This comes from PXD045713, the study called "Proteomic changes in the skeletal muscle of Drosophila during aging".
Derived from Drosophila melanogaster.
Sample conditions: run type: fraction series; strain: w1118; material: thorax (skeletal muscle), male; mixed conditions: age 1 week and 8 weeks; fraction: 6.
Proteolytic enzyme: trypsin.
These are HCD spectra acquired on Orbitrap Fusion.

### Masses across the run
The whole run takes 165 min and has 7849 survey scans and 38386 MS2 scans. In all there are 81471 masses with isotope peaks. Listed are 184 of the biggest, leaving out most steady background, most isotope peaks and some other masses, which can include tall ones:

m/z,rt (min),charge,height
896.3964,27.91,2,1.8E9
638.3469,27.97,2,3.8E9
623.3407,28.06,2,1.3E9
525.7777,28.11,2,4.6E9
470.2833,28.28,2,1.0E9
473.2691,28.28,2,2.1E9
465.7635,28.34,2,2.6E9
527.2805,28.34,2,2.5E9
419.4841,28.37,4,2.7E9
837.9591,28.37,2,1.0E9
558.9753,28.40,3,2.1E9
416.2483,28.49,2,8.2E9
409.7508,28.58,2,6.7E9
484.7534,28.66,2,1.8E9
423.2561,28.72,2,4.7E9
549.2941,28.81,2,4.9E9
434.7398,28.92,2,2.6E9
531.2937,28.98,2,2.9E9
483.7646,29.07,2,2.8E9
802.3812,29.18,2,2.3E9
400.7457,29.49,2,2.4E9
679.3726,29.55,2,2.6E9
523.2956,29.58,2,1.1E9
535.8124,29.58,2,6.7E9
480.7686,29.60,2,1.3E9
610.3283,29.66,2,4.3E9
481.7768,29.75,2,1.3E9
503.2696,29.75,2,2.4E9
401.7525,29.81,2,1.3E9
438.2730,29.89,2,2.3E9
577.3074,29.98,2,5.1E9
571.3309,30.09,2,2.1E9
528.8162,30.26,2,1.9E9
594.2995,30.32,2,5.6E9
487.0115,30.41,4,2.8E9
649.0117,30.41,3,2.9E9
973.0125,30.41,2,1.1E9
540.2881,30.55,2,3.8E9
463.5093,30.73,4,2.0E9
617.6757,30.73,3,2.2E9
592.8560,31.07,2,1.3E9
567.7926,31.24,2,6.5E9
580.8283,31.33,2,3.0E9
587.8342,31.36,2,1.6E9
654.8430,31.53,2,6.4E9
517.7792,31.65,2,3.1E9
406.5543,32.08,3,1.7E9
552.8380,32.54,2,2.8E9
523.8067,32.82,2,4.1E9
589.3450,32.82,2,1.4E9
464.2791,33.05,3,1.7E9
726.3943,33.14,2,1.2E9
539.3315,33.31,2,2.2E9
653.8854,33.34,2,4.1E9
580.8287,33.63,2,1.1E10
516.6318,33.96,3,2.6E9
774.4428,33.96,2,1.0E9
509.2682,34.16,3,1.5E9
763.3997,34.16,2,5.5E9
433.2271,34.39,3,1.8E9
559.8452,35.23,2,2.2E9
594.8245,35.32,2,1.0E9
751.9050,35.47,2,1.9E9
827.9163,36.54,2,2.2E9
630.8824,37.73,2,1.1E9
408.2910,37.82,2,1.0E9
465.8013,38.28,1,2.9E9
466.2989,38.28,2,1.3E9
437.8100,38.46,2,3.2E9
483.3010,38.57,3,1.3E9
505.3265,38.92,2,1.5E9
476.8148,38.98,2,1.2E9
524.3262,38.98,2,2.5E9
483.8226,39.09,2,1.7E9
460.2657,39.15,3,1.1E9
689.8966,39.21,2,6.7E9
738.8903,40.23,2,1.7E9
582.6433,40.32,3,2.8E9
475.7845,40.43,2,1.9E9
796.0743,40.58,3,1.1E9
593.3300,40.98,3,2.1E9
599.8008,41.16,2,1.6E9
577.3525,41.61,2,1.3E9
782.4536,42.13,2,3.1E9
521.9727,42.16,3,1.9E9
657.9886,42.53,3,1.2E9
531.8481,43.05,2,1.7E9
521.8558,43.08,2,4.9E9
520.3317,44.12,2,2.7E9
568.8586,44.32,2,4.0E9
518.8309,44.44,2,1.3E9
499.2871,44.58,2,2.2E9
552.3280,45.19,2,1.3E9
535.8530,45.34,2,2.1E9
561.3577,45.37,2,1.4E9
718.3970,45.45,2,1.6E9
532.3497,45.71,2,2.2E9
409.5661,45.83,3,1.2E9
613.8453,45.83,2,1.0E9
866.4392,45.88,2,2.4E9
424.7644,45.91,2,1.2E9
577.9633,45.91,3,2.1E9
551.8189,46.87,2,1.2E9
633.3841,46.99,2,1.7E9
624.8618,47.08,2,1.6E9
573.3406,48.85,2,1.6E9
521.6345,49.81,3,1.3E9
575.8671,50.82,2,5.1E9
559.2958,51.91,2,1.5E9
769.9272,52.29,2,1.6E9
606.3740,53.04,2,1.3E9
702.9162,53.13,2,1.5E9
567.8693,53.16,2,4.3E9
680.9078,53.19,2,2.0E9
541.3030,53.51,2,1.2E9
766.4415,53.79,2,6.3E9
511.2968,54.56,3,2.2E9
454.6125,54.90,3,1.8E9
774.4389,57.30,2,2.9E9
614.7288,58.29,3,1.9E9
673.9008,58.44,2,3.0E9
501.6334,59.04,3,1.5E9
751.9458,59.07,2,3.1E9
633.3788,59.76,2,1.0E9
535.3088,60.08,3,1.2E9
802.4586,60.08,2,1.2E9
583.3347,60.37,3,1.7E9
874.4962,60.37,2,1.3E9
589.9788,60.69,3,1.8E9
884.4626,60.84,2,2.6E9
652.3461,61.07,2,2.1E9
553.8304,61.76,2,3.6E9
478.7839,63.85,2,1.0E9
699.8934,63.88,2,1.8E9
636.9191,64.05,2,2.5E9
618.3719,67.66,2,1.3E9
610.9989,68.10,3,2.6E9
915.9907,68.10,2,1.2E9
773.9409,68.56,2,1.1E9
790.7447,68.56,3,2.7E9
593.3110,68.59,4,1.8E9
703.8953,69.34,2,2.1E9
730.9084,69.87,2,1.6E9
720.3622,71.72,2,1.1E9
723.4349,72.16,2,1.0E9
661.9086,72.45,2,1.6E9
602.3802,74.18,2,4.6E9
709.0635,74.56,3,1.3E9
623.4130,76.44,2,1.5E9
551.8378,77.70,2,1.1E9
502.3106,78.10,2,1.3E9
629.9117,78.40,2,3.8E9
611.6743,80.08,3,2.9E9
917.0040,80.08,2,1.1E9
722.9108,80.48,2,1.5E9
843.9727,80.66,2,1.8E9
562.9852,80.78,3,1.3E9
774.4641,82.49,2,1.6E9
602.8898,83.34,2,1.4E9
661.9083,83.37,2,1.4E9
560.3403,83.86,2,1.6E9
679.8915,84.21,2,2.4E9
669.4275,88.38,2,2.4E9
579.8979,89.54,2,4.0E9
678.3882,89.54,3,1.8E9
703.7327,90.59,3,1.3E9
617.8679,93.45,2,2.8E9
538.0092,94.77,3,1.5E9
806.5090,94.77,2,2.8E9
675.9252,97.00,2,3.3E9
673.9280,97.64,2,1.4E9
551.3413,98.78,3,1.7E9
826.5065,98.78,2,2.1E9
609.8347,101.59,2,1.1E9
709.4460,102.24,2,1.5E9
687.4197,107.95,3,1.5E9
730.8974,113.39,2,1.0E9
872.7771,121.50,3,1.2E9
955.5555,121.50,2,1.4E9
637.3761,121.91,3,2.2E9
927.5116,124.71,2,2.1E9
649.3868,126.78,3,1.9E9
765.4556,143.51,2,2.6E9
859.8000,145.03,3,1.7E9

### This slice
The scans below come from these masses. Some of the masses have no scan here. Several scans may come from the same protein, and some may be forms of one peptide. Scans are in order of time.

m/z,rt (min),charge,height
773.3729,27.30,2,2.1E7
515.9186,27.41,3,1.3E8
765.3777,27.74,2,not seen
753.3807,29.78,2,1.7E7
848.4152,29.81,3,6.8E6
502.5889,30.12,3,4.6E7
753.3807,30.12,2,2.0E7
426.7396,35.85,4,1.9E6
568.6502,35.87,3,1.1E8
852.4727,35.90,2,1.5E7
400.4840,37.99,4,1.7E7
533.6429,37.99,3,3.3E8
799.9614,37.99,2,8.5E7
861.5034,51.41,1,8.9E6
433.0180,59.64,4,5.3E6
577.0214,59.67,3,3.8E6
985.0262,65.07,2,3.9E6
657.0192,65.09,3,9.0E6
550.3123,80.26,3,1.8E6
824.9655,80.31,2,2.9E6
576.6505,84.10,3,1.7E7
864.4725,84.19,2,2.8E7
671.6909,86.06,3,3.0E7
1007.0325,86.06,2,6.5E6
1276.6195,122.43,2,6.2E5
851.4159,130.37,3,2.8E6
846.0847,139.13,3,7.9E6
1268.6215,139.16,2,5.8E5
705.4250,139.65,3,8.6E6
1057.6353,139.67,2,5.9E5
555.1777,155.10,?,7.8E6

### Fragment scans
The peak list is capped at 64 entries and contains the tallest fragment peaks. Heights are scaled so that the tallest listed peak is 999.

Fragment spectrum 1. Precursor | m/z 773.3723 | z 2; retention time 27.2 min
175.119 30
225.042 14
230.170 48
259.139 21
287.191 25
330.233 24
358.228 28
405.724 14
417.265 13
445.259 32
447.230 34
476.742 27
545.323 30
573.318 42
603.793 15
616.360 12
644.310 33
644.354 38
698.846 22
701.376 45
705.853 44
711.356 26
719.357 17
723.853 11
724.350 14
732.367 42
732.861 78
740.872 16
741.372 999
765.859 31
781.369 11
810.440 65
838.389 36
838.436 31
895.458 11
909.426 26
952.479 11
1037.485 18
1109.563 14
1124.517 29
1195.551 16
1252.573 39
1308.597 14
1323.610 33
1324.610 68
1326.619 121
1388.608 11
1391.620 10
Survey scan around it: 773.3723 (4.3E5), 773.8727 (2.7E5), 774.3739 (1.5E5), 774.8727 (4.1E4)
Best match: (+229.16)-GASQAGHGGM(+15.99)GNTR, 0.99
Source protein: GH21596p (Dmel\CG5023, Q9I7J0)
Fragment assignments: y1+ = 175.119; intact tag = 230.170; y2-NH3+ = 259.139; b1+ = 287.191; a2+ = 330.233; b2+ = 358.228; a3+ = 417.265; b3+ = 445.259; y4+ = 447.230; b9++ = 476.742; a4+ = 545.323; b4+ = 573.318; a5+ = 616.360; y7-CH4SO+ = 644.310; b5+ = 644.354; b6+ = 701.376; p-CH4SO++ = 741.372; y8-CH4SO+ = 781.369; a7+ = 810.440; y9-CH4SO+ = 838.389; b7+ = 838.436; b8+ = 895.458; y10-CH4SO+ = 909.426; b9+ = 952.479; y11-CH4SO+ = 1037.485; y12-CH4SO+ = 1124.517; y13-CH4SO+ = 1195.551; b12-H2O+ = 1252.573

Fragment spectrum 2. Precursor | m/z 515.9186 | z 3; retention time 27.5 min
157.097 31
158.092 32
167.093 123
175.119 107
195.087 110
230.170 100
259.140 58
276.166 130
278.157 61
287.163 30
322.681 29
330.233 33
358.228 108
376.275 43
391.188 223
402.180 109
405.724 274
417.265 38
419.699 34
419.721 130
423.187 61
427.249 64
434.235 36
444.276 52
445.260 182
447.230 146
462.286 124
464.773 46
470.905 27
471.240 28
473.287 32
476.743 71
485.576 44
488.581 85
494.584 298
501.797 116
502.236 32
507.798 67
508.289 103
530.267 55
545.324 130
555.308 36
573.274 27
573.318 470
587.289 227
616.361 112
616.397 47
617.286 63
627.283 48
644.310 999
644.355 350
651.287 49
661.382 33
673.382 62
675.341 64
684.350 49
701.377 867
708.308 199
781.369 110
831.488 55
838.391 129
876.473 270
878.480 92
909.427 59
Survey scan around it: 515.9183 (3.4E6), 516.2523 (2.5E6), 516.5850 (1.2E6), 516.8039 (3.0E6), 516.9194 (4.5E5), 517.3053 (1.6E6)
Same neutral mass as scan 1, in a different charge state and at about the same time. Shared peaks include scan 1's b2+, b3+, b4+, b5+, b6+, b9++, y1+ and y4+.
Best match: (+229.16)-GASQAGHGGM(+15.99)GNTR, 0.99
Source protein: GH21596p (Dmel\CG5023, Q9I7J0)
Fragment assignments: y1-NH3+ = 158.092; int. GH-CO = 167.093; y1+ = 175.119; int. GH = 195.087; intact tag = 230.170; y2-NH3+ = 259.140; y2+ = 276.166; a2+ = 330.233; b2+ = 358.228; y8-CH4SO++ = 391.188; a3+ = 417.265; b7++ = 419.721; y8++ = 423.187; b3-H2O+ = 427.249; b3+ = 445.260; y4+ = 447.230; b9++ = 476.743; p-CH4SO+++ = 494.584; y5-CH4SO+ = 530.267; a4+ = 545.324; b4-H2O+ = 555.308; b4+ = 573.318; y6-CH4SO+ = 587.289; a5+ = 616.361; b12-NH3++ = 627.283; y7-CH4SO+ = 644.310; b5+ = 644.355; y6+ = 651.287; a6+ = 673.382; b6-NH3+ = 684.350; b6+ = 701.377; y7+ = 708.308; y8-CH4SO+ = 781.369; y9-CH4SO+ = 838.391; y10-CH4SO+ = 909.427

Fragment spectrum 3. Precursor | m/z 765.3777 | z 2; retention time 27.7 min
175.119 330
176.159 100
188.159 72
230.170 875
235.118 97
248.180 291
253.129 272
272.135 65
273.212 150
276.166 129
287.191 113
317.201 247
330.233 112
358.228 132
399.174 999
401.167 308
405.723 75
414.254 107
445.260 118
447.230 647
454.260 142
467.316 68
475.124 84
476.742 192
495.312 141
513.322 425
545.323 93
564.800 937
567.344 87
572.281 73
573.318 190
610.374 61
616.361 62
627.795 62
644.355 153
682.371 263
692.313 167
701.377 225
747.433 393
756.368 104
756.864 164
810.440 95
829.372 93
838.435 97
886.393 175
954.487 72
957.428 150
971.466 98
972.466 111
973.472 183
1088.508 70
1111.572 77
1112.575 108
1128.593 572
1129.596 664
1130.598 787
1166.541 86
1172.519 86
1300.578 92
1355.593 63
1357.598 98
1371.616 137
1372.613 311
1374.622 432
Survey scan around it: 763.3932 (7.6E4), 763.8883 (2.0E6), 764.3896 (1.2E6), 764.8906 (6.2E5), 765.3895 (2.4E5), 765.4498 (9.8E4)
Compared with scan 1, this peptide measures about 15.99 Da lighter. The peaks in common include that scan's b3+, b4+, b5+, b6+, b7+, b9++, y1+ and y4+.
Best match: (+229.16)-GASQAGHGGMGNTR, 0.99
Source protein: GH21596p (Dmel\CG5023, Q9I7J0)
Fragment assignments: y1+ = 175.119; intact tag = 230.170; y2+ = 276.166; b1+ = 287.191; a2+ = 330.233; b2+ = 358.228; b3+ = 445.260; y4+ = 447.230; b9++ = 476.742; a4+ = 545.323; b4+ = 573.318; a5+ = 616.361; b12++ = 627.795; b5+ = 644.355; y7+ = 692.313; b6+ = 701.377; p-H2O++ = 756.368; p-NH3++ = 756.864; a7+ = 810.440; y8+ = 829.372; b7+ = 838.435; y9+ = 886.393; y10+ = 957.428; y12+ = 1172.519

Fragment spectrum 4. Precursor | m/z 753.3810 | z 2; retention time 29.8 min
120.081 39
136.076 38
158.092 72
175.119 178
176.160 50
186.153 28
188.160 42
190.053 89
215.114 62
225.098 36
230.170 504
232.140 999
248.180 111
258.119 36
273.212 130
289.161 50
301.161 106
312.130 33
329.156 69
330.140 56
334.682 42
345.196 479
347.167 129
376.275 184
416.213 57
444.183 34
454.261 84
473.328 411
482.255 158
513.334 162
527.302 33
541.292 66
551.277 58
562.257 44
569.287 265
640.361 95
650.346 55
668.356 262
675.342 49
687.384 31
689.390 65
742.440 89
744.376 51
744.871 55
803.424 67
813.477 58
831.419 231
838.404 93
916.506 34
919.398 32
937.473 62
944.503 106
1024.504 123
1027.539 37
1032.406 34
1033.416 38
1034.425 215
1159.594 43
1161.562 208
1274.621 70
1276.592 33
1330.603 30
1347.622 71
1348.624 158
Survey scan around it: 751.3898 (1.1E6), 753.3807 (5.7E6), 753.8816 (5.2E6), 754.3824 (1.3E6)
Best match: (+229.16)-DHSVYLTNDGR, 0.99
Source protein: Aspartate aminotransferase (Got2-RA, H5V866)
Fragment assignments: immonium Y = 136.076; y1-NH3+ = 158.092; y1+ = 175.119; y2-NH3+ = 215.114; int. HS = 225.098; intact tag = 230.170; y2+ = 232.140; y3-H2O+ = 329.156; y3-NH3+ = 330.140; b1+ = 345.196; y3+ = 347.167; b5++ = 416.213; y4-NH3+ = 444.183; a2+ = 454.261; b2+ = 482.255; a3+ = 541.292; b3-H2O+ = 551.277; y5+ = 562.257; b3+ = 569.287; a4+ = 640.361; b4-H2O+ = 650.346; b4+ = 668.356; y6+ = 675.342; p-H2O++ = 744.376; p-NH3++ = 744.871; a5+ = 803.424; b5+ = 831.419; y7+ = 838.404; a6+ = 916.506; y8+ = 937.473; b6+ = 944.503; y9+ = 1024.504; b7-H2O+ = 1027.539; b8+ = 1159.594; y10+ = 1161.562; b9+ = 1274.621

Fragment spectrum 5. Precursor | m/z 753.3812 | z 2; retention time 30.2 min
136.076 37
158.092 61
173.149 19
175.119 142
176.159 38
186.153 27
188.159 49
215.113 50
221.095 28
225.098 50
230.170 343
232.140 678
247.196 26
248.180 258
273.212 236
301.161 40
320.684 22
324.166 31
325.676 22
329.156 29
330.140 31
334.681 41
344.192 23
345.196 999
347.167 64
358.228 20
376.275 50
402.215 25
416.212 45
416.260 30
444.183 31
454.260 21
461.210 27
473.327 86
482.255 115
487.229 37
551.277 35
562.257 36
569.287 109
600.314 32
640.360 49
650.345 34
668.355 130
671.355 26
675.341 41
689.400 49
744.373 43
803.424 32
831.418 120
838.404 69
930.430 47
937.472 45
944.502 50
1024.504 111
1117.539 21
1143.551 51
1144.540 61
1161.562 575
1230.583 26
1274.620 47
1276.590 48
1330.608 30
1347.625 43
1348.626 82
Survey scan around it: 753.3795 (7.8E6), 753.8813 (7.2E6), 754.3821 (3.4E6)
The same precursor as scan 4 and at about the same time. The peaks in common include scan 4's y2+, y3+, y5+, y6+, y7+, y8+, y9+ and y10+.
Best match: (+229.16)-DHSVYLTNDGR, 0.99
Source protein: Aspartate aminotransferase (Got2-RA, H5V866)
Fragment assignments: immonium Y = 136.076; y1-NH3+ = 158.092; y1+ = 175.119; y2-NH3+ = 215.113; int. HS = 225.098; intact tag = 230.170; y2+ = 232.140; int. HSV = 324.166; y3-H2O+ = 329.156; y3-NH3+ = 330.140; b1+ = 345.196; y3+ = 347.167; b5++ = 416.212; y4-NH3+ = 444.183; a2+ = 454.260; y4+ = 461.210; b2+ = 482.255; int. HSVY = 487.229; b3-H2O+ = 551.277; y5+ = 562.257; b3+ = 569.287; a4+ = 640.360; b4-H2O+ = 650.345; b4+ = 668.355; y6+ = 675.341; p-H2O++ = 744.373; a5+ = 803.424; b5+ = 831.418; y7+ = 838.404; y8+ = 937.472; b6+ = 944.502; y9+ = 1024.504; y10-H2O+ = 1143.551; y10-NH3+ = 1144.540; y10+ = 1161.562; b9+ = 1274.620

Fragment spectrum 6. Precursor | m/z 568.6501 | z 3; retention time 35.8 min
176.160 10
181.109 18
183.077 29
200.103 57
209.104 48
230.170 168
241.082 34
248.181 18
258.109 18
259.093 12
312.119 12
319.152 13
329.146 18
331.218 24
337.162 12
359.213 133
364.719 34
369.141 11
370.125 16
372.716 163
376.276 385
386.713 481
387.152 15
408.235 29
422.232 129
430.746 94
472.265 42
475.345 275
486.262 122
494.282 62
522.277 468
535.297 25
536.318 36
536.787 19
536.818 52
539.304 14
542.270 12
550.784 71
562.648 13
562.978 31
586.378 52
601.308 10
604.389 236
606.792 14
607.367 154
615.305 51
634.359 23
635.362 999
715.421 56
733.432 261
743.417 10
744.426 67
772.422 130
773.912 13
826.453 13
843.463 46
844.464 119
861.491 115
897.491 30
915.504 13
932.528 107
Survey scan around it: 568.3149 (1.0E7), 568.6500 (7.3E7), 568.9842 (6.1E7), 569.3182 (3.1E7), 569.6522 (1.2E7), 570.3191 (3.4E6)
Best match: (+229.16)-EYLHAQEEVK(+229.16), 0.99
Source protein: 26S proteasome regulatory subunit 6B (CG16916, E1UIA5)
Fragment assignments: int. HA-CO = 181.109; int. AQ = 200.103; int. HA = 209.104; intact tag = 230.170; int. EE-H2O = 241.082; int. QE = 258.109; int. EE = 259.093; int. AQE = 329.146; a1+ = 331.218; int. HAQ = 337.162; b1+ = 359.213; int. QEE-H2O = 369.141; y1+ = 376.276; b4++ = 386.713; int. QEE = 387.152; b5++ = 422.232; y2+ = 475.345; b6++ = 486.262; a2+ = 494.282; b2+ = 522.277; y7++ = 535.297; b7-NH3++ = 542.270; b7++ = 550.784; p-H2O+++ = 562.648; p-NH3+++ = 562.978; y3-H2O+ = 586.378; y3+ = 604.389; b8-NH3++ = 606.792; a3+ = 607.367; b8++ = 615.305; b3+ = 635.362; y4-H2O+ = 715.421; y4+ = 733.432; a4+ = 744.426; b4+ = 772.422; b5+ = 843.463; y5-NH3+ = 844.464; y5+ = 861.491; y6-NH3+ = 915.504; y6+ = 932.528

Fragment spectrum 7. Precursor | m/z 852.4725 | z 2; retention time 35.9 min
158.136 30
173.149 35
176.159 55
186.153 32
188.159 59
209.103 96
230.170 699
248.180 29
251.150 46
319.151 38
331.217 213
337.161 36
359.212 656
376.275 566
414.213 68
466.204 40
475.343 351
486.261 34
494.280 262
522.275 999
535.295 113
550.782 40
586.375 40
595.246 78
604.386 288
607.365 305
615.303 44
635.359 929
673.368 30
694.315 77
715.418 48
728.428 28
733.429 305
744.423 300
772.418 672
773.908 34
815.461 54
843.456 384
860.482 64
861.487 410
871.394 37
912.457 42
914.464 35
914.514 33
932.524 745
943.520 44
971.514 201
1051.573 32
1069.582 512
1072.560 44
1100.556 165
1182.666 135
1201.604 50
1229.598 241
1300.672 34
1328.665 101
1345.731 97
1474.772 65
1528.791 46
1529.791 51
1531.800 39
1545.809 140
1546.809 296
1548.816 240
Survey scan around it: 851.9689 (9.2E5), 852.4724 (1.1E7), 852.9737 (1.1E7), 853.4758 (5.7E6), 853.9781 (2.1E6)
Same neutral mass as scan 6, at another charge and at about the same time. Shared peaks include that scan's b8++, y1+, y2+, y3+, y4+, y5+, y6+ and y7++.
Best match: (+229.16)-EYLHAQEEVK(+229.16), 0.99
Source protein: 26S proteasome regulatory subunit 6B (CG16916, E1UIA5)
Fragment assignments: int. HA = 209.103; intact tag = 230.170; int. LH = 251.150; a1+ = 331.217; int. HAQ = 337.161; b1+ = 359.212; y1+ = 376.275; int. YLH = 414.213; int. HAQE = 466.204; y2+ = 475.343; b6++ = 486.261; a2+ = 494.280; b2+ = 522.275; y7++ = 535.295; b7++ = 550.782; y3-H2O+ = 586.375; y3+ = 604.386; a3+ = 607.365; b8++ = 615.303; b3+ = 635.359; y9++ = 673.368; y4-H2O+ = 715.418; y4+ = 733.429; a4+ = 744.423; b4+ = 772.418; a5+ = 815.461; b5+ = 843.456; y5+ = 861.487; y6-H2O+ = 914.514; y6+ = 932.524; a6+ = 943.520; b6+ = 971.514; y7-H2O+ = 1051.573; y7+ = 1069.582; a7+ = 1072.560; b7+ = 1100.556; y8+ = 1182.666; a8+ = 1201.604; b8+ = 1229.598; a9+ = 1300.672; b9+ = 1328.665; y9+ = 1345.731

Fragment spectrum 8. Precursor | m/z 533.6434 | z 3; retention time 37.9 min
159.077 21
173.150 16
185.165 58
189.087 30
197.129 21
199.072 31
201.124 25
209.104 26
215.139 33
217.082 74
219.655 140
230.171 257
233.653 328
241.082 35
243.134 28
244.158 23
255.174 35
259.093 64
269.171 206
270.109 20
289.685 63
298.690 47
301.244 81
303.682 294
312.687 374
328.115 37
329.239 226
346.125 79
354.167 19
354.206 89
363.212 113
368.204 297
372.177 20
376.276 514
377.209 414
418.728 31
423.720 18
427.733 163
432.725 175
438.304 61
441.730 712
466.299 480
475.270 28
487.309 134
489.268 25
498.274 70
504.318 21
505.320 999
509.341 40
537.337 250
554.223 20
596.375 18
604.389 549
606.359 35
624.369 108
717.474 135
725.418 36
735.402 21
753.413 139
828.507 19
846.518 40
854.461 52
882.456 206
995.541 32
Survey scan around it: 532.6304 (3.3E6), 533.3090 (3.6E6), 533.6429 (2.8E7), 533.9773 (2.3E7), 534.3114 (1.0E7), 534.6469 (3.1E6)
Best match: (+229.16)-VHASEELVEK(+229.16), 0.99
Source protein: General odorant-binding protein 99b (Obp99b, Q9VAI6)
Fragment assignments: int. AS = 159.077; int. SE-CO = 189.087; int. SE-H2O = 199.072; int. HA = 209.104; int. EL-CO = 215.139; int. SE = 217.082; intact tag = 230.171; b2++ = 233.653; int. EE-H2O = 241.082; int. EL = 243.134; y2-H2O++ = 244.158; int. EE = 259.093; b3++ = 269.171; a1+ = 301.244; b4-H2O++ = 303.682; b4++ = 312.687; int. SEE-H2O = 328.115; b1+ = 329.239; int. SEE = 346.125; int. EEL-H2O = 354.167; b5-H2O++ = 368.204; int. EEL = 372.177; y1+ = 376.276; b5++ = 377.209; b6-H2O++ = 432.725; a2+ = 438.304; b6++ = 441.730; b2+ = 466.299; y2-H2O+ = 487.309; b7-H2O++ = 489.268; b7++ = 498.274; y2+ = 505.320; a3+ = 509.341; b3+ = 537.337; a4+ = 596.375; y3+ = 604.389; b4-H2O+ = 606.359; b4+ = 624.369; y4+ = 717.474; a5+ = 725.418; b5-H2O+ = 735.402; b5+ = 753.413; y5-H2O+ = 828.507; y5+ = 846.518; a6+ = 854.461; b6+ = 882.456; b7+ = 995.541

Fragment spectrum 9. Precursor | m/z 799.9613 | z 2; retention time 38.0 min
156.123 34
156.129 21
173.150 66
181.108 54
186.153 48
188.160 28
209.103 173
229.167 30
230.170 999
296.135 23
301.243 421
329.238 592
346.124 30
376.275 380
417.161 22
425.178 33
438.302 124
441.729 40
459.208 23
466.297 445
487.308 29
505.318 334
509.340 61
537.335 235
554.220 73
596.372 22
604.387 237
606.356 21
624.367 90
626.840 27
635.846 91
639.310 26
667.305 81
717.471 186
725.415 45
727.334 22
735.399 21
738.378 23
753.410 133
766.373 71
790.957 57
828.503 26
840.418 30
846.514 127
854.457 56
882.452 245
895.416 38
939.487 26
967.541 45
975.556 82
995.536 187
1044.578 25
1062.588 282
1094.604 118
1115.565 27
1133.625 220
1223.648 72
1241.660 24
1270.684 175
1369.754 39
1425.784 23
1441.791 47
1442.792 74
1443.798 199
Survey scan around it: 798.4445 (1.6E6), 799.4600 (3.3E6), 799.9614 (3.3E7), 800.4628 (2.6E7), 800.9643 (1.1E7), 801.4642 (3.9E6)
The same neutral mass as scan 8, in a different charge state and at about the same time. Shared peaks include scan 8's b6+, b6++, b7+, y1+, y2+, y3+, y4+ and y5+.
Best match: (+229.16)-VHASEELVEK(+229.16), 0.99
Source protein: General odorant-binding protein 99b (Obp99b, Q9VAI6)
Fragment assignments: int. HA-CO = 181.108; int. HA = 209.103; intact tag = 230.170; int. HAS = 296.135; a1+ = 301.243; b1+ = 329.238; int. SEE = 346.124; y1+ = 376.275; int. ASEE = 417.161; int. HASE = 425.178; a2+ = 438.302; b6++ = 441.729; int. SEEL = 459.208; b2+ = 466.297; y2-H2O+ = 487.308; y2+ = 505.318; a3+ = 509.340; b3+ = 537.335; a4+ = 596.372; y3+ = 604.387; b4-H2O+ = 606.356; b4+ = 624.367; y9-H2O++ = 626.840; y9++ = 635.846; y4+ = 717.471; a5+ = 725.415; b5-H2O+ = 735.399; b5+ = 753.410; p-H2O++ = 790.957; y5-H2O+ = 828.503; y5+ = 846.514; a6+ = 854.457; b6+ = 882.452; a7+ = 967.541; y6+ = 975.556; b7+ = 995.536; y7-H2O+ = 1044.578; y7+ = 1062.588; b8+ = 1094.604; y8+ = 1133.625; b9+ = 1223.648; y9+ = 1270.684

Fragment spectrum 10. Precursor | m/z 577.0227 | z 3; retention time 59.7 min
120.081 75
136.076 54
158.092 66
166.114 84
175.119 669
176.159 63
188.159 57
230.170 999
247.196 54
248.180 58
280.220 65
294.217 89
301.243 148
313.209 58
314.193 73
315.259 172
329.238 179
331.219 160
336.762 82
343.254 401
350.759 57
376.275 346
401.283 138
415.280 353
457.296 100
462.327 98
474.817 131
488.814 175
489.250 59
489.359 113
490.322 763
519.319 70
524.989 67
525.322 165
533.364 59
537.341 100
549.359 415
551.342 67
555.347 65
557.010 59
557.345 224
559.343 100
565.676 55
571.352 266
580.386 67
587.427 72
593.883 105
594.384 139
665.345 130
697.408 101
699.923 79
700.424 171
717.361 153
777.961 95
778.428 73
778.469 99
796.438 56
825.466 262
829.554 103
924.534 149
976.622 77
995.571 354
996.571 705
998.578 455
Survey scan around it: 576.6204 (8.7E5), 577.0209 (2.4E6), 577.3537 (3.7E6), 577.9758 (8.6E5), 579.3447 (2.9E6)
Best match: (+229.16)-K(+229.16)IEFPLPDRR, 0.99
Source protein: 26S proteasome regulatory subunit 6B (CG16916, E1UIA5)
Fragment assignments: immonium F = 120.081; y1-NH3+ = 158.092; y2++ = 166.114; y1+ = 175.119; intact tag = 230.170; b1++ = 294.217; y2-H2O+ = 313.209; y2-NH3+ = 314.193; y2+ = 331.219; b2++ = 350.759; b3++ = 415.280; b4++ = 488.814; b5++ = 537.341; p-NH3+++ = 571.352; b1+ = 587.427; b6++ = 593.883; b6++ 13C = 594.384; b8++ = 699.923; b3+ = 829.554; b4+ = 976.622

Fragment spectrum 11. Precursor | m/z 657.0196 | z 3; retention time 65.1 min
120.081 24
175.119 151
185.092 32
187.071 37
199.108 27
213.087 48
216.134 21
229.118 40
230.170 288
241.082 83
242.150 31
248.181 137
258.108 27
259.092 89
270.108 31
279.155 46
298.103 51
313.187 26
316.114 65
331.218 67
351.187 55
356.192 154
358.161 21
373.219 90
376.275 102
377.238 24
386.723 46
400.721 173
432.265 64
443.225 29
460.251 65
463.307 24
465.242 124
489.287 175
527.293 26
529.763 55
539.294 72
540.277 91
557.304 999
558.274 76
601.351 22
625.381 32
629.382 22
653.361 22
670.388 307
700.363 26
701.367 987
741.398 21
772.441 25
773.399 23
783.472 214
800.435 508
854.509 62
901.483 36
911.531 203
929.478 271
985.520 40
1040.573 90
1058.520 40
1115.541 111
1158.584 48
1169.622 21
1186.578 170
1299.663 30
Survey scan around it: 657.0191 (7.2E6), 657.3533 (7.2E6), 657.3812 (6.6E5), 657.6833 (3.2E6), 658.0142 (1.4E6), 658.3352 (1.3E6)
Best match: (+229.16)-TTGPDVEEGALLPSPTR, 0.99
Source protein: Nuclear protein MDM1 (Dmel\CG17816, A8JQV3)
Fragment assignments: y1+ = 175.119; int. PS = 185.092; int. EG = 187.071; int. PT = 199.108; int. PD = 213.087; int. VE = 229.118; intact tag = 230.170; int. EE-H2O = 241.082; int. GAL = 242.150; int. EGA = 258.108; int. EE = 259.092; int. GPD = 270.108; y5++ = 279.155; int. EEG-H2O = 298.103; int. EEG = 316.114; b1+ = 331.218; y3-NH3+ = 356.192; int. VEE = 358.161; y3+ = 373.219; b2+ = 432.265; y4-NH3+ = 443.225; y4+ = 460.251; b3+ = 489.287; y5-H2O+ = 539.294; y5-NH3+ = 540.277; y5+ = 557.304; y6-NH3+ = 653.361; y6+ = 670.388; b5+ = 701.367; a6+ = 772.441; y7+ = 783.472; b6+ = 800.435; y8+ = 854.509; a7+ = 901.483; y9+ = 911.531; b7+ = 929.478; y10+ = 1040.573; b8+ = 1058.520; b9+ = 1115.541; a10+ = 1158.584; y11+ = 1169.622; b10+ = 1186.578; b11+ = 1299.663

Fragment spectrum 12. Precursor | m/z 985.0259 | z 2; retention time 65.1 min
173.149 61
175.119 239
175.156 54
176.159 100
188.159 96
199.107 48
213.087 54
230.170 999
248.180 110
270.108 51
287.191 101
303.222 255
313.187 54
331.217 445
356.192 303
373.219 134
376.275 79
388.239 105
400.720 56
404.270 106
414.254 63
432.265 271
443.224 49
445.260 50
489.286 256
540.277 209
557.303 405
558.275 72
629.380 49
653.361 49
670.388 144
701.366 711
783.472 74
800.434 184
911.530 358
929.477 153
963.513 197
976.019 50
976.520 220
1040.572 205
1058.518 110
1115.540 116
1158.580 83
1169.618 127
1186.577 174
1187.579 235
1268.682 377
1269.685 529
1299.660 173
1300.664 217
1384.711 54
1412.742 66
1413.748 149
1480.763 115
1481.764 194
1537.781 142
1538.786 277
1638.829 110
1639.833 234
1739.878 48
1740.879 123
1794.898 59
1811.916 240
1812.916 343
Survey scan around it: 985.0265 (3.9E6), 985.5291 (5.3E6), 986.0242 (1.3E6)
The same neutral mass as scan 11, in a different charge state and at about the same time. Shared peaks include that scan's y1+, y3+, y5+, y6+, y7+, y9+, y10+ and y11+.
Best match: (+229.16)-TTGPDVEEGALLPSPTR, 0.99
Source protein: Nuclear protein MDM1 (Dmel\CG17816, A8JQV3)
Fragment assignments: y1+ = 175.119; int. PT = 199.107; int. PD = 213.087; intact tag = 230.170; int. GPD = 270.108; a1+ = 303.222; b1+ = 331.217; y3-NH3+ = 356.192; y3+ = 373.219; a2+ = 404.270; b2-H2O+ = 414.254; b2+ = 432.265; y4-NH3+ = 443.224; b3+ = 489.286; y5-NH3+ = 540.277; y5+ = 557.303; y6-NH3+ = 653.361; y6+ = 670.388; b5+ = 701.366; y7+ = 783.472; b6+ = 800.434; y9+ = 911.530; b7+ = 929.477; p-H2O++ = 976.019; y10+ = 1040.572; b8+ = 1058.518; b9+ = 1115.540; a10+ = 1158.580; y11+ = 1169.618; b10+ = 1186.577; b10+ 13C = 1187.579; y12+ = 1268.682; y12+ 13C = 1269.685; b11+ = 1299.660; b11+ 13C = 1300.664; b12+ = 1412.742; y14+ = 1480.763; y14+ 13C = 1481.764; y15+ = 1537.781; y16+ = 1638.829

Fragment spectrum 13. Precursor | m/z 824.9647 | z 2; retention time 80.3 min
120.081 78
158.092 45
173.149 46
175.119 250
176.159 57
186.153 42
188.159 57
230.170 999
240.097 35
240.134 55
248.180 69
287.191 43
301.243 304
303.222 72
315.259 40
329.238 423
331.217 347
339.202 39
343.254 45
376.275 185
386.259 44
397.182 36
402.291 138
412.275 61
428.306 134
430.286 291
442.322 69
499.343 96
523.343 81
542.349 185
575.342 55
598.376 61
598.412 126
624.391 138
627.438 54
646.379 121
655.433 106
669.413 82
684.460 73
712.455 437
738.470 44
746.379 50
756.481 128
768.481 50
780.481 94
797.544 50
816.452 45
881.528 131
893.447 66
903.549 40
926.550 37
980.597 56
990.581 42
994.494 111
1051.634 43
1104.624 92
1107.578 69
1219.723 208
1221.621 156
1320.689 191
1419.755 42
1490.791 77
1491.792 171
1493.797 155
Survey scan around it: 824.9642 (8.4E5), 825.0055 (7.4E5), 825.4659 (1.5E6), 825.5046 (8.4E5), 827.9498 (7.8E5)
Best match: (+229.16)-VVNLTFSNIQER, 0.99
Source protein: Protein yippee (Ype, Q9XZF0)
Fragment assignments: immonium F = 120.081; y1-NH3+ = 158.092; y1+ = 175.119; intact tag = 230.170; a1+ = 301.243; b1+ = 329.238; b2+ = 428.306; b3+ = 542.349; a4+ = 627.438; b4+ = 655.433; b5-H2O+ = 738.470; y6+ = 746.379; b5+ = 756.481; p-NH3++ = 816.452; y7+ = 893.447; b6+ = 903.549; b7+ = 990.581; y8+ = 994.494; b8+ = 1104.624; y9+ = 1107.578; y10+ = 1221.621; y11+ = 1320.689

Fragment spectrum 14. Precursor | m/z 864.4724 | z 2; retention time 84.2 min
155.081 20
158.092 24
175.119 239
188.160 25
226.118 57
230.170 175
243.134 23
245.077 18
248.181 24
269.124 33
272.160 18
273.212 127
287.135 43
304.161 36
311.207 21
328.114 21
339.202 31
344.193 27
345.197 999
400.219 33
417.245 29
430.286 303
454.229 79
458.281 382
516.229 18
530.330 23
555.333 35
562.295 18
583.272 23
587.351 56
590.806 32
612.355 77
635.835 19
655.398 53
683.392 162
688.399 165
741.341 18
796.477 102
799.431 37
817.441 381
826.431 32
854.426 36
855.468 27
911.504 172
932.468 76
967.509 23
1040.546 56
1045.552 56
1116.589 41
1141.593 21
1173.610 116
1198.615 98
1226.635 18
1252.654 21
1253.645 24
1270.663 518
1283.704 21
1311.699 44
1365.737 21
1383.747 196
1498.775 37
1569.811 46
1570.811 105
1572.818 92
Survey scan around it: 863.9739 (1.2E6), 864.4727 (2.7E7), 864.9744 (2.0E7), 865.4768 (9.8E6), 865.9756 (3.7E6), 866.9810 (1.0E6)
Best match: (+229.16)-DLPGALDETGLIER, 0.99
Source protein: ADP-ribosylation factor-like protein 8 (Arl8, Q9VHV5)
Fragment assignments: int. PG = 155.081; y1-NH3+ = 158.092; y1+ = 175.119; int. PGA = 226.118; intact tag = 230.170; int. IE = 243.134; int. DE = 245.077; int. TGL = 272.160; y2-NH3+ = 287.135; y2+ = 304.161; int. LPGA = 339.202; b1+ = 345.197; y3-NH3+ = 400.219; y3+ = 417.245; a2+ = 430.286; int. PGALD = 454.229; b2+ = 458.281; y4+ = 530.330; b3+ = 555.333; int. PGALDE = 583.272; y5+ = 587.351; b4+ = 612.355; y12++ = 635.835; a5+ = 655.398; b5+ = 683.392; y6+ = 688.399; b6+ = 796.477; y7-H2O+ = 799.431; y7+ = 817.441; p-H2O++ = 855.468; b7+ = 911.504; y8+ = 932.468; b8+ = 1040.546; y9+ = 1045.552; y10+ = 1116.589; b9+ = 1141.593; y11+ = 1173.610; b10+ = 1198.615; y12-H2O+ = 1252.654; y12-NH3+ = 1253.645; y12+ = 1270.663; a11+ = 1283.704; b11+ = 1311.699; y13-H2O+ = 1365.737; y13+ = 1383.747

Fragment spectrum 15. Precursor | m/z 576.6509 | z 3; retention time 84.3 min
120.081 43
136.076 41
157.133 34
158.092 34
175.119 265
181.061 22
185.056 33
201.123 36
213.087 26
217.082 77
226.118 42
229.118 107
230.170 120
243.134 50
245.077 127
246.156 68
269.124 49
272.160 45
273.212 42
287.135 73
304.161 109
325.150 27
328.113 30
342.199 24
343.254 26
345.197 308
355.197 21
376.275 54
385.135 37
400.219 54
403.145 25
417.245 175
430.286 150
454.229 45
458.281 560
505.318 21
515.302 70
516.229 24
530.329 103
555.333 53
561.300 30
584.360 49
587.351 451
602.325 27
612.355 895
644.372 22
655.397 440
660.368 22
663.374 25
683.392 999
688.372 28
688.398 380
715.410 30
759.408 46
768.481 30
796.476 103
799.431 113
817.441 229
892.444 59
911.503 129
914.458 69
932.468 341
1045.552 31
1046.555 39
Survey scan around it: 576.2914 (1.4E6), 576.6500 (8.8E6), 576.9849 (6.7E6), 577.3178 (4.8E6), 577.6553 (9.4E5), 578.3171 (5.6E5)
Same neutral mass as scan 14, at another charge and at about the same time. Shared peaks include scan 14's y2+, y3+, y4+, y5+, y6+, y7+, y8+ and y9+.
Best match: (+229.16)-DLPGALDETGLIER, 0.99
Source protein: ADP-ribosylation factor-like protein 8 (Arl8, Q9VHV5)
Fragment assignments: y1-NH3+ = 158.092; y1+ = 175.119; int. LD-CO = 201.123; int. DE-CO = 217.082; int. PGA = 226.118; int. LD = 229.118; intact tag = 230.170; int. IE = 243.134; int. DE = 245.077; int. TGL = 272.160; y2-NH3+ = 287.135; y2+ = 304.161; b1+ = 345.197; y3-NH3+ = 400.219; int. DETG = 403.145; y3+ = 417.245; a2+ = 430.286; int. PGALD = 454.229; b2+ = 458.281; y4+ = 530.329; b3+ = 555.333; a4+ = 584.360; y5+ = 587.351; b4+ = 612.355; a5+ = 655.397; b5+ = 683.392; y6+ = 688.398; a6+ = 768.481; b6+ = 796.476; y7-H2O+ = 799.431; y7+ = 817.441; b7+ = 911.503; y8-H2O+ = 914.458; y8+ = 932.468; y9+ = 1045.552; y9+ 13C = 1046.555

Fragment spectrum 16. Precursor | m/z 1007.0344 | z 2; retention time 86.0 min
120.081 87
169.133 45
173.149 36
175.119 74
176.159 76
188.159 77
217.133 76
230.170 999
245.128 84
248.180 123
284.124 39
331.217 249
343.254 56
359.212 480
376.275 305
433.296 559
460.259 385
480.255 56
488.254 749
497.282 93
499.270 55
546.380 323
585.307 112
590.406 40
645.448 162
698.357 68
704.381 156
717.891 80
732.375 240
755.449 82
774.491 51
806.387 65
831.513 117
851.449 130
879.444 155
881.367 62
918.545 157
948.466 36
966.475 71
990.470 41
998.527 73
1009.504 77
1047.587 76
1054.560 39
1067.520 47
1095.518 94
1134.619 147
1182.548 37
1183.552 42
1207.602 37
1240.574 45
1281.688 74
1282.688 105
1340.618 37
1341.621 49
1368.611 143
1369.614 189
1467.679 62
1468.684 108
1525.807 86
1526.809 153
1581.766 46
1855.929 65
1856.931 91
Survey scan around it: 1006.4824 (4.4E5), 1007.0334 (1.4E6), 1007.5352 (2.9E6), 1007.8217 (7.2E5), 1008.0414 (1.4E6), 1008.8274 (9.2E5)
Best match: (+229.16)-EEPFFSESGEVIGK(+229.16), 0.99
Source protein: Serine protease inhibitor 77Ba (Spn77Ba, Q0E8C8)
Fragment assignments: immonium F = 120.081; int. PF-CO = 217.133; intact tag = 230.170; int. PF = 245.128; a1+ = 331.217; b1+ = 359.212; y1+ = 376.275; y2+ = 433.296; a2+ = 460.259; b2+ = 488.254; y3+ = 546.380; b3+ = 585.307; y4+ = 645.448; a4+ = 704.381; b4+ = 732.375; y5+ = 774.491; y6+ = 831.513; a5+ = 851.449; b5+ = 879.444; y7+ = 918.545; b6-H2O+ = 948.466; b6+ = 966.475; y8+ = 1047.587; a7+ = 1067.520; b7+ = 1095.518; y9+ = 1134.619; b8+ = 1182.548; b8+ 13C = 1183.552; y10+ = 1281.688; y10+ 13C = 1282.688; a10+ = 1340.618; a10+ 13C = 1341.621; b10+ = 1368.611; b10+ 13C = 1369.614; b11+ = 1467.679; b11+ 13C = 1468.684; y12+ = 1525.807; y12+ 13C = 1526.809

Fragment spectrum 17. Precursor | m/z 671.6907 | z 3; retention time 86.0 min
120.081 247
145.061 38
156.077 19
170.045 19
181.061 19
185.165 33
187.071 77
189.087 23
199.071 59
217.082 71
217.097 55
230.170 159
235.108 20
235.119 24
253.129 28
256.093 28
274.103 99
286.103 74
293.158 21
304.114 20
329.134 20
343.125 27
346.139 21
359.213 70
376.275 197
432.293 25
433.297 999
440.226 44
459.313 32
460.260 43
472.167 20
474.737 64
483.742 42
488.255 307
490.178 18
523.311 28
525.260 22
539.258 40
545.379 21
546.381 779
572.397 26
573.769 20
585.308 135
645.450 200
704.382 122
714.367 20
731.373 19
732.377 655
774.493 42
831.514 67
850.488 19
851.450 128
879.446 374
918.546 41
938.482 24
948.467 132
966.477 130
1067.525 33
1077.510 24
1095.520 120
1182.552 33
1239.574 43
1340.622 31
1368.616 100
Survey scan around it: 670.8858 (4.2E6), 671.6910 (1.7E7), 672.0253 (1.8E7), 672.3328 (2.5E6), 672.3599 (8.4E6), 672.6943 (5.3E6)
Same neutral mass as scan 16, at another charge and at about the same time. Shared peaks include scan 16's b10+, y1+, y2+, y3+, y4+, y5+, y6+ and y7+.
Best match: (+229.16)-EEPFFSESGEVIGK(+229.16), 0.99
Source protein: Serine protease inhibitor 77Ba (Spn77Ba, Q0E8C8)
Fragment assignments: immonium F = 120.081; int. SG = 145.061; int. GE = 187.071; int. SE-CO = 189.087; int. SE-H2O = 199.071; int. SE = 217.082; int. FS-H2O = 217.097; intact tag = 230.170; int. FS = 235.108; int. ESG-H2O = 256.093; int. ESG = 274.103; int. SES-H2O = 286.103; int. SES = 304.114; b1+ = 359.213; y1+ = 376.275; y2+ = 433.297; a2+ = 460.260; b2+ = 488.255; y3+ = 546.381; b3+ = 585.308; y4+ = 645.450; a4+ = 704.382; b4-H2O+ = 714.367; b4+ = 732.377; y5+ = 774.493; y6+ = 831.514; a5+ = 851.450; b5+ = 879.446; y7+ = 918.546; a6+ = 938.482; b6-H2O+ = 948.467; b6+ = 966.477; a7+ = 1067.525; b7-H2O+ = 1077.510; b7+ = 1095.520; b8+ = 1182.552; b9+ = 1239.574; a10+ = 1340.622; b10+ = 1368.616

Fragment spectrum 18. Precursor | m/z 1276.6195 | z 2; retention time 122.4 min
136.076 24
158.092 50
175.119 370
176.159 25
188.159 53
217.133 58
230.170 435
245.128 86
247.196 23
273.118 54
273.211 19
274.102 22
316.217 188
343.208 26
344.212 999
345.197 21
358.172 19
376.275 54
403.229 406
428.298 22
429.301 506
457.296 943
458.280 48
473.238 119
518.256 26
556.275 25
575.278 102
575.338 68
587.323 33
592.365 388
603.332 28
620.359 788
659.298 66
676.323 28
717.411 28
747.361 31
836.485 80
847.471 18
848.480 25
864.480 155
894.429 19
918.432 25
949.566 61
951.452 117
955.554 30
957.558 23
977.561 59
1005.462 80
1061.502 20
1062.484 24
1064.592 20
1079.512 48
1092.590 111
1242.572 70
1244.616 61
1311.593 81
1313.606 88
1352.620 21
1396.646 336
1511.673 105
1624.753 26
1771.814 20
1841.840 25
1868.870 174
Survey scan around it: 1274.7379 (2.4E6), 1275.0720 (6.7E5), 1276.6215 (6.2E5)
Best match: (+229.16)-NLYPFIDM(+15.99)AYQGFATGDIDR, 0.99
Source protein: Aspartate aminotransferase (Got2-RA, H5V866)
Fragment assignments: immonium Y = 136.076; y1-NH3+ = 158.092; y1+ = 175.119; int. PF-CO = 217.133; intact tag = 230.170; int. PF = 245.128; y2-NH3+ = 273.118; int. TGD = 274.102; a1+ = 316.217; b1+ = 344.212; y3+ = 403.229; a2+ = 429.301; b2+ = 457.296; int. PFID = 473.238; y4+ = 518.256; y5+ = 575.278; a3+ = 592.365; b3-NH3+ = 603.332; b3+ = 620.359; y6-NH3+ = 659.298; y6+ = 676.323; b4+ = 717.411; y7+ = 747.361; a5+ = 836.485; b5+ = 864.480; y8+ = 894.429; a6+ = 949.566; y9+ = 951.452; b6+ = 977.561; y10-H2O+ = 1061.502; y10-NH3+ = 1062.484; a7+ = 1064.592; y10+ = 1079.512; b7+ = 1092.590; y11+ = 1242.572; p-CH4SO++ = 1244.616; y12+ = 1313.606; y13-CH4SO+ = 1396.646; y14-CH4SO+ = 1511.673; y15-CH4SO+ = 1624.753; y16-CH4SO+ = 1771.814; y17-CH4SO+ = 1868.870

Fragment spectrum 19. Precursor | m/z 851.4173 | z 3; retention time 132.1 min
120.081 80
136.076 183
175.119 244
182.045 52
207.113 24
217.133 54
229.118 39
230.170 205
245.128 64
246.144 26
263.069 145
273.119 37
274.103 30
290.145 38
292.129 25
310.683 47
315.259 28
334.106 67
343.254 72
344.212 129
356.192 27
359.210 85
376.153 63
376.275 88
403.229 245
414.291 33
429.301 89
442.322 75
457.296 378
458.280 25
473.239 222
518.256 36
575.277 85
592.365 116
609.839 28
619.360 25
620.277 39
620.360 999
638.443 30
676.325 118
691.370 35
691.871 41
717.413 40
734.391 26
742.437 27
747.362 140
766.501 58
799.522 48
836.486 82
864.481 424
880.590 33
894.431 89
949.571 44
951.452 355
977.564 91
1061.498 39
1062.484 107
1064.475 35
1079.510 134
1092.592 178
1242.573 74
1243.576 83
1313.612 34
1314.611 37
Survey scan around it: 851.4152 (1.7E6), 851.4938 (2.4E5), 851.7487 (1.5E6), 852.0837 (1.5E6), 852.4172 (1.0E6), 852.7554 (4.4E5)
Same neutral mass as scan 18, in a different charge state, but 10 min later. Shared peaks include that scan's y5+, y6+, y7+, y8+, y9+, y10+, y11+ and y12+.
Best match: (+229.16)-NLYPFIDM(+15.99)AYQGFATGDIDR, 0.99
Source protein: Aspartate aminotransferase (Got2-RA, H5V866)
Fragment assignments: immonium F = 120.081; immonium Y = 136.076; y1+ = 175.119; int. PF-CO = 217.133; int. ID = 229.118; intact tag = 230.170; int. PF = 245.128; int. DM(+15.99) = 263.069; y2-NH3+ = 273.119; int. TGD = 274.103; y2+ = 290.145; int. YQ = 292.129; int. DM(+15.99)A = 334.106; b1+ = 344.212; int. IDM(+15.99) = 376.153; y3+ = 403.229; a2+ = 429.301; b2+ = 457.296; int. PFID = 473.239; y4+ = 518.256; y5+ = 575.277; a3+ = 592.365; int. PFIDM(+15.99) = 620.277; b3+ = 620.360; y6+ = 676.325; b4+ = 717.413; y7+ = 747.362; a5+ = 836.486; b5+ = 864.481; y8+ = 894.431; a6+ = 949.571; y9+ = 951.452; b6+ = 977.564; y10-H2O+ = 1061.498; y10-NH3+ = 1062.484; y10+ = 1079.510; b7+ = 1092.592; y11+ = 1242.573; y11+ 13C = 1243.576; y12+ = 1313.612; y12+ 13C = 1314.611

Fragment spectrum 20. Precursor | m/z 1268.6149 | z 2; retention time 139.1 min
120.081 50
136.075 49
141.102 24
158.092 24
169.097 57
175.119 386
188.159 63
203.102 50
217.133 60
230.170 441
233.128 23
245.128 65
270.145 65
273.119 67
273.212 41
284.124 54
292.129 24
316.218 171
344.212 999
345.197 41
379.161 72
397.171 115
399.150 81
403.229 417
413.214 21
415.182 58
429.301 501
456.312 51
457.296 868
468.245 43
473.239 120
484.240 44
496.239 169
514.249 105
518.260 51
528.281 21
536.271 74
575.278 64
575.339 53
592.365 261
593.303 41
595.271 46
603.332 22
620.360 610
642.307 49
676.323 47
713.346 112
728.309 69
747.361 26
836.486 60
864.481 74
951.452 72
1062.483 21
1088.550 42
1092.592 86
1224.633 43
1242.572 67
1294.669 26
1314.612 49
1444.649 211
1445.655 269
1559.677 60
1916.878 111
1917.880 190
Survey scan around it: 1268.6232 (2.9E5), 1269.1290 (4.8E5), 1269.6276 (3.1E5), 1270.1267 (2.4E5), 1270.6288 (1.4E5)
Relative to scan 18, this peptide measures about 16.01 Da lighter. The peaks in common include that scan's y1+, y3+, y4+, y5+, y6+, y7+, y9+ and y11+.
Best match: (+229.16)-NLYPFIDMAYQGFATGDIDR, 0.90
Source protein: Aspartate aminotransferase (Got2-RA, H5V866)
Fragment assignments: immonium F = 120.081; immonium Y = 136.075; y1-NH3+ = 158.092; y1+ = 175.119; int. PF-CO = 217.133; intact tag = 230.170; int. PF = 245.128; y2-NH3+ = 273.119; int. YQ = 292.129; a1+ = 316.218; b1+ = 344.212; y3+ = 403.229; a2+ = 429.301; b2+ = 457.296; int. PFID = 473.239; y4+ = 518.260; y5+ = 575.278; a3+ = 592.365; b3-NH3+ = 603.332; b3+ = 620.360; y6+ = 676.323; y7+ = 747.361; a5+ = 836.486; b5+ = 864.481; y9+ = 951.452; y10-NH3+ = 1062.483; b7+ = 1092.592; y11+ = 1242.572; b9+ = 1294.669; y13+ = 1444.649; y13+ 13C = 1445.655; y14+ = 1559.677; y17+ = 1916.878; y17+ 13C = 1917.880

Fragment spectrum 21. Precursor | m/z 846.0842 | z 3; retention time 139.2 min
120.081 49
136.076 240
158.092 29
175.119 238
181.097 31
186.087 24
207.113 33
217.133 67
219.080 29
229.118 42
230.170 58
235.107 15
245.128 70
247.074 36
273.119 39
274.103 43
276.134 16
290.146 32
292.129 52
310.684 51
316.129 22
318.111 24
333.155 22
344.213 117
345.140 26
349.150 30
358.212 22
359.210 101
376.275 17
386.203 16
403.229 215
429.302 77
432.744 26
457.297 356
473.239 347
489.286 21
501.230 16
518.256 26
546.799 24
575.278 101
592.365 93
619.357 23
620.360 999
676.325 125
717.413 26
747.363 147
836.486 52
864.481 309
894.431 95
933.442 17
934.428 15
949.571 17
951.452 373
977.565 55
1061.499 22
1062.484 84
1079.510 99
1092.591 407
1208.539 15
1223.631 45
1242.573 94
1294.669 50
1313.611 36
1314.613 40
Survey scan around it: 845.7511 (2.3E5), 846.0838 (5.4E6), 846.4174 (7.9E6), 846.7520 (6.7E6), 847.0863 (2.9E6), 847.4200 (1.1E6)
Same neutral mass as scan 20, at another charge and at about the same time. The peaks in common include that scan's y1+, y3+, y4+, y5+, y6+, y7+, y9+ and y11+.
Best match: (+229.16)-NLYPFIDMAYQGFATGDIDR, 0.99
Source protein: Aspartate aminotransferase (Got2-RA, H5V866)
Fragment assignments: immonium F = 120.081; immonium Y = 136.076; y1-NH3+ = 158.092; y1+ = 175.119; int. QG = 186.087; int. AY-CO = 207.113; int. PF-CO = 217.133; int. DM-CO = 219.080; int. ID = 229.118; intact tag = 230.170; int. AY = 235.107; int. PF = 245.128; int. DM = 247.074; y2-NH3+ = 273.119; int. TGD = 274.103; int. GFA = 276.134; y2+ = 290.146; int. YQ = 292.129; int. DMA = 318.111; int. QGF = 333.155; b1+ = 344.213; int. ATGD = 345.140; int. YQG = 349.150; int. PFI = 358.212; y3-NH3+ = 386.203; y3+ = 403.229; a2+ = 429.302; b2+ = 457.297; int. PFID = 473.239; y4-NH3+ = 501.230; y4+ = 518.256; y5+ = 575.278; a3+ = 592.365; b3+ = 620.360; y6+ = 676.325; b4+ = 717.413; y7+ = 747.363; a5+ = 836.486; b5+ = 864.481; y8+ = 894.431; y9-H2O+ = 933.442; y9-NH3+ = 934.428; a6+ = 949.571; y9+ = 951.452; b6+ = 977.565; y10-H2O+ = 1061.499; y10-NH3+ = 1062.484; y10+ = 1079.510; b7+ = 1092.591; b8+ = 1223.631; y11+ = 1242.573; b9+ = 1294.669; y12+ = 1313.611; y12+ 13C = 1314.613

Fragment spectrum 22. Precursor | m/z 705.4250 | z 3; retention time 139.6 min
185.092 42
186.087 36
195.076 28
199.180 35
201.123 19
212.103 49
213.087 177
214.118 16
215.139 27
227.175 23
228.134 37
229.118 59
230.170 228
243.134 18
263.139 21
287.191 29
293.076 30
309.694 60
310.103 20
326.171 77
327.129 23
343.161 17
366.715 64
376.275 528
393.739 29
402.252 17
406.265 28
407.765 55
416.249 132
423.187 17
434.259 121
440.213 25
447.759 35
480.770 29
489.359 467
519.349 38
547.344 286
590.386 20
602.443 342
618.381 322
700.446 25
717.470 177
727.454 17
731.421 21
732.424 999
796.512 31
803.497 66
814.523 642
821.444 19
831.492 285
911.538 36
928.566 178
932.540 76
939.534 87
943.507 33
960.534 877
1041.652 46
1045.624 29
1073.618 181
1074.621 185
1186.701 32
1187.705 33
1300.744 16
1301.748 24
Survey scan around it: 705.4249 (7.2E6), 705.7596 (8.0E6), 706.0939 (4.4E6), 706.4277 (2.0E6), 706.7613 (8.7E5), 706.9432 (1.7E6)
Best match: (+229.16)-GFLANVEIINPDILK(+229.16), 0.99
Source protein: FI02871p (CG9686-RA, B3DML7)
Fragment assignments: int. PD-CO = 185.092; int. AN = 186.087; int. II-CO = 199.180; int. VE-CO = 201.123; int. NP = 212.103; int. PD = 213.087; int. NV = 214.118; int. EI-CO = 215.139; int. II = 227.175; int. IN = 228.134; int. VE = 229.118; intact tag = 230.170; int. EI = 243.134; b1+ = 287.191; int. PDI = 326.171; int. NPD = 327.129; int. NVE = 343.161; y1+ = 376.275; a2+ = 406.265; y5++ = 407.765; b2-H2O+ = 416.249; b2+ = 434.259; int. INPD = 440.213; y2+ = 489.359; a3+ = 519.349; b3+ = 547.344; a4+ = 590.386; y3+ = 602.443; b4+ = 618.381; y4-NH3+ = 700.446; y4+ = 717.470; b5+ = 732.424; y5-H2O+ = 796.512; a6+ = 803.497; y5+ = 814.523; b6+ = 831.492; y6-NH3+ = 911.538; y6+ = 928.566; a7+ = 932.540; b7-NH3+ = 943.507; b7+ = 960.534; y7+ = 1041.652; a8+ = 1045.624; b8+ = 1073.618; b8+ 13C = 1074.621; b9+ = 1186.701; b9+ 13C = 1187.705; b10+ = 1300.744; b10+ 13C = 1301.748

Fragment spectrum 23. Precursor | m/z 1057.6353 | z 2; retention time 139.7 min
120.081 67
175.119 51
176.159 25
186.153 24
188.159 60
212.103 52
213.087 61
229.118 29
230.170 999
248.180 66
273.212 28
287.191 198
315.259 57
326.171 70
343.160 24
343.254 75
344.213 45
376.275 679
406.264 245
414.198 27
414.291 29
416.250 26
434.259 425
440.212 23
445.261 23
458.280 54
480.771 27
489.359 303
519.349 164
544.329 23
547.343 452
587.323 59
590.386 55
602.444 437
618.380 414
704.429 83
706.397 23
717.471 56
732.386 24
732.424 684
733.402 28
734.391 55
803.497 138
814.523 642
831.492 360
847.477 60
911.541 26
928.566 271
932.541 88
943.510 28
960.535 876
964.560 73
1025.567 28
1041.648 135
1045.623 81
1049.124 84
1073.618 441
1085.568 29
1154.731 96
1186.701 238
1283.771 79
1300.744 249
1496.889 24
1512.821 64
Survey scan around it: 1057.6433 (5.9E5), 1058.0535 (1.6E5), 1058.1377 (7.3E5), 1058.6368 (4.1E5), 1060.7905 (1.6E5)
The same neutral mass as scan 22, in a different charge state and at about the same time. Shared peaks include scan 22's b10+, y1+, y2+, y3+, y4+, y5+, y6+ and y7+.
Best match: (+229.16)-GFLANVEIINPDILK(+229.16), 0.99
Source protein: FI02871p (CG9686-RA, B3DML7)
Fragment assignments: immonium F = 120.081; int. NP = 212.103; int. PD = 213.087; int. VE = 229.118; intact tag = 230.170; b1+ = 287.191; int. PDI = 326.171; int. NVE = 343.160; y1+ = 376.275; a2+ = 406.264; int. ANVE = 414.198; b2-H2O+ = 416.250; b2+ = 434.259; int. INPD = 440.212; y2+ = 489.359; a3+ = 519.349; b3+ = 547.343; a4+ = 590.386; y3+ = 602.444; b4+ = 618.380; a5+ = 704.429; y4+ = 717.471; b5+ = 732.424; a6+ = 803.497; y5+ = 814.523; b6+ = 831.492; y6-NH3+ = 911.541; y6+ = 928.566; a7+ = 932.541; b7-NH3+ = 943.510; b7+ = 960.535; y7+ = 1041.648; a8+ = 1045.623; p-NH3++ = 1049.124; b8+ = 1073.618; y8+ = 1154.731; b9+ = 1186.701; y9+ = 1283.771; b10+ = 1300.744; y11+ = 1496.889; b12+ = 1512.821

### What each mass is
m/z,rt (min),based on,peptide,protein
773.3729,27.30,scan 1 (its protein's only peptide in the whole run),(+229.16)-GASQAGHGGM(+15.99)GNTR,GH21596p (Q9I7J0) (rests on one peptide)
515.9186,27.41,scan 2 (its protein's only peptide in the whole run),(+229.16)-GASQAGHGGM(+15.99)GNTR,GH21596p (Q9I7J0) (rests on one peptide)
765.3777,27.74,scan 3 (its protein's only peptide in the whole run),(+229.16)-GASQAGHGGMGNTR,GH21596p (Q9I7J0) (rests on one peptide)
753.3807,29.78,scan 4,(+229.16)-DHSVYLTNDGR,Got2-RA
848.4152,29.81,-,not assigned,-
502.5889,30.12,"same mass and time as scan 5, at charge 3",(+229.16)-DHSVYLTNDGR,Got2-RA
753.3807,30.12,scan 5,(+229.16)-DHSVYLTNDGR,Got2-RA
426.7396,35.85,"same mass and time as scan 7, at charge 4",(+229.16)-EYLHAQEEVK(+229.16),26S proteasome regulatory subunit 6B (E1UIA5)
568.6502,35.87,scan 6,(+229.16)-EYLHAQEEVK(+229.16),26S proteasome regulatory subunit 6B (E1UIA5)
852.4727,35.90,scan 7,(+229.16)-EYLHAQEEVK(+229.16),26S proteasome regulatory subunit 6B (E1UIA5)
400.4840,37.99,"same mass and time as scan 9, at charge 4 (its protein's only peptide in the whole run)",(+229.16)-VHASEELVEK(+229.16),Obp99b (rests on one peptide)
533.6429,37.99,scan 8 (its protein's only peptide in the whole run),(+229.16)-VHASEELVEK(+229.16),Obp99b (rests on one peptide)
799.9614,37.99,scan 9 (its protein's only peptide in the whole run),(+229.16)-VHASEELVEK(+229.16),Obp99b (rests on one peptide)
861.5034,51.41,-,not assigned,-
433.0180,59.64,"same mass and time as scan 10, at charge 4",(+229.16)-K(+229.16)IEFPLPDRR,26S proteasome regulatory subunit 6B (E1UIA5)
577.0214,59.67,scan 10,(+229.16)-K(+229.16)IEFPLPDRR,26S proteasome regulatory subunit 6B (E1UIA5)
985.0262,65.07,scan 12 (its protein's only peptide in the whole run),(+229.16)-TTGPDVEEGALLPSPTR,Nuclear protein MDM1 (A8JQV3) (rests on one peptide)
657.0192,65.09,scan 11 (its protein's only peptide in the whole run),(+229.16)-TTGPDVEEGALLPSPTR,Nuclear protein MDM1 (A8JQV3) (rests on one peptide)
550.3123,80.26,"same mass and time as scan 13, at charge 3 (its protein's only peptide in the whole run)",(+229.16)-VVNLTFSNIQER,Ype (rests on one peptide)
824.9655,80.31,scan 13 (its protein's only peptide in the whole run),(+229.16)-VVNLTFSNIQER,Ype (rests on one peptide)
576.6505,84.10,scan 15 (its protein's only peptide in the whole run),(+229.16)-DLPGALDETGLIER,Arl8 (rests on one peptide)
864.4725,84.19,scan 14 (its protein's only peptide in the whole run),(+229.16)-DLPGALDETGLIER,Arl8 (rests on one peptide)
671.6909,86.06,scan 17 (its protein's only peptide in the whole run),(+229.16)-EEPFFSESGEVIGK(+229.16),Spn77Ba (rests on one peptide)
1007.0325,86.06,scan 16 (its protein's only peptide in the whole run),(+229.16)-EEPFFSESGEVIGK(+229.16),Spn77Ba (rests on one peptide)
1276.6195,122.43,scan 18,(+229.16)-NLYPFIDM(+15.99)AYQGFATGDIDR,Got2-RA
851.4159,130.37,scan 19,(+229.16)-NLYPFIDM(+15.99)AYQGFATGDIDR,Got2-RA
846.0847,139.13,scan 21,(+229.16)-NLYPFIDMAYQGFATGDIDR,Got2-RA
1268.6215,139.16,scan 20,(+229.16)-NLYPFIDMAYQGFATGDIDR,Got2-RA
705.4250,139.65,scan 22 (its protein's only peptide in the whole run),(+229.16)-GFLANVEIINPDILK(+229.16),FI02871p (B3DML7) (rests on one peptide)
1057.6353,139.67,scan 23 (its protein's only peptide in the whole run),(+229.16)-GFLANVEIINPDILK(+229.16),FI02871p (B3DML7) (rests on one peptide)
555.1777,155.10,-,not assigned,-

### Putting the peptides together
- Scans 4, 5, 18, 19, 20 and 21: 2 peptides of Aspartate aminotransferase (Got2-RA, H5V866). These scans cover residues 239-258 and 399-409 of its 432 residues.
- Scans 6, 7 and 10: 2 peptides of 26S proteasome regulatory subunit 6B (CG16916, E1UIA5). These scans cover residues 66-75 and 325-334 of its 413 residues.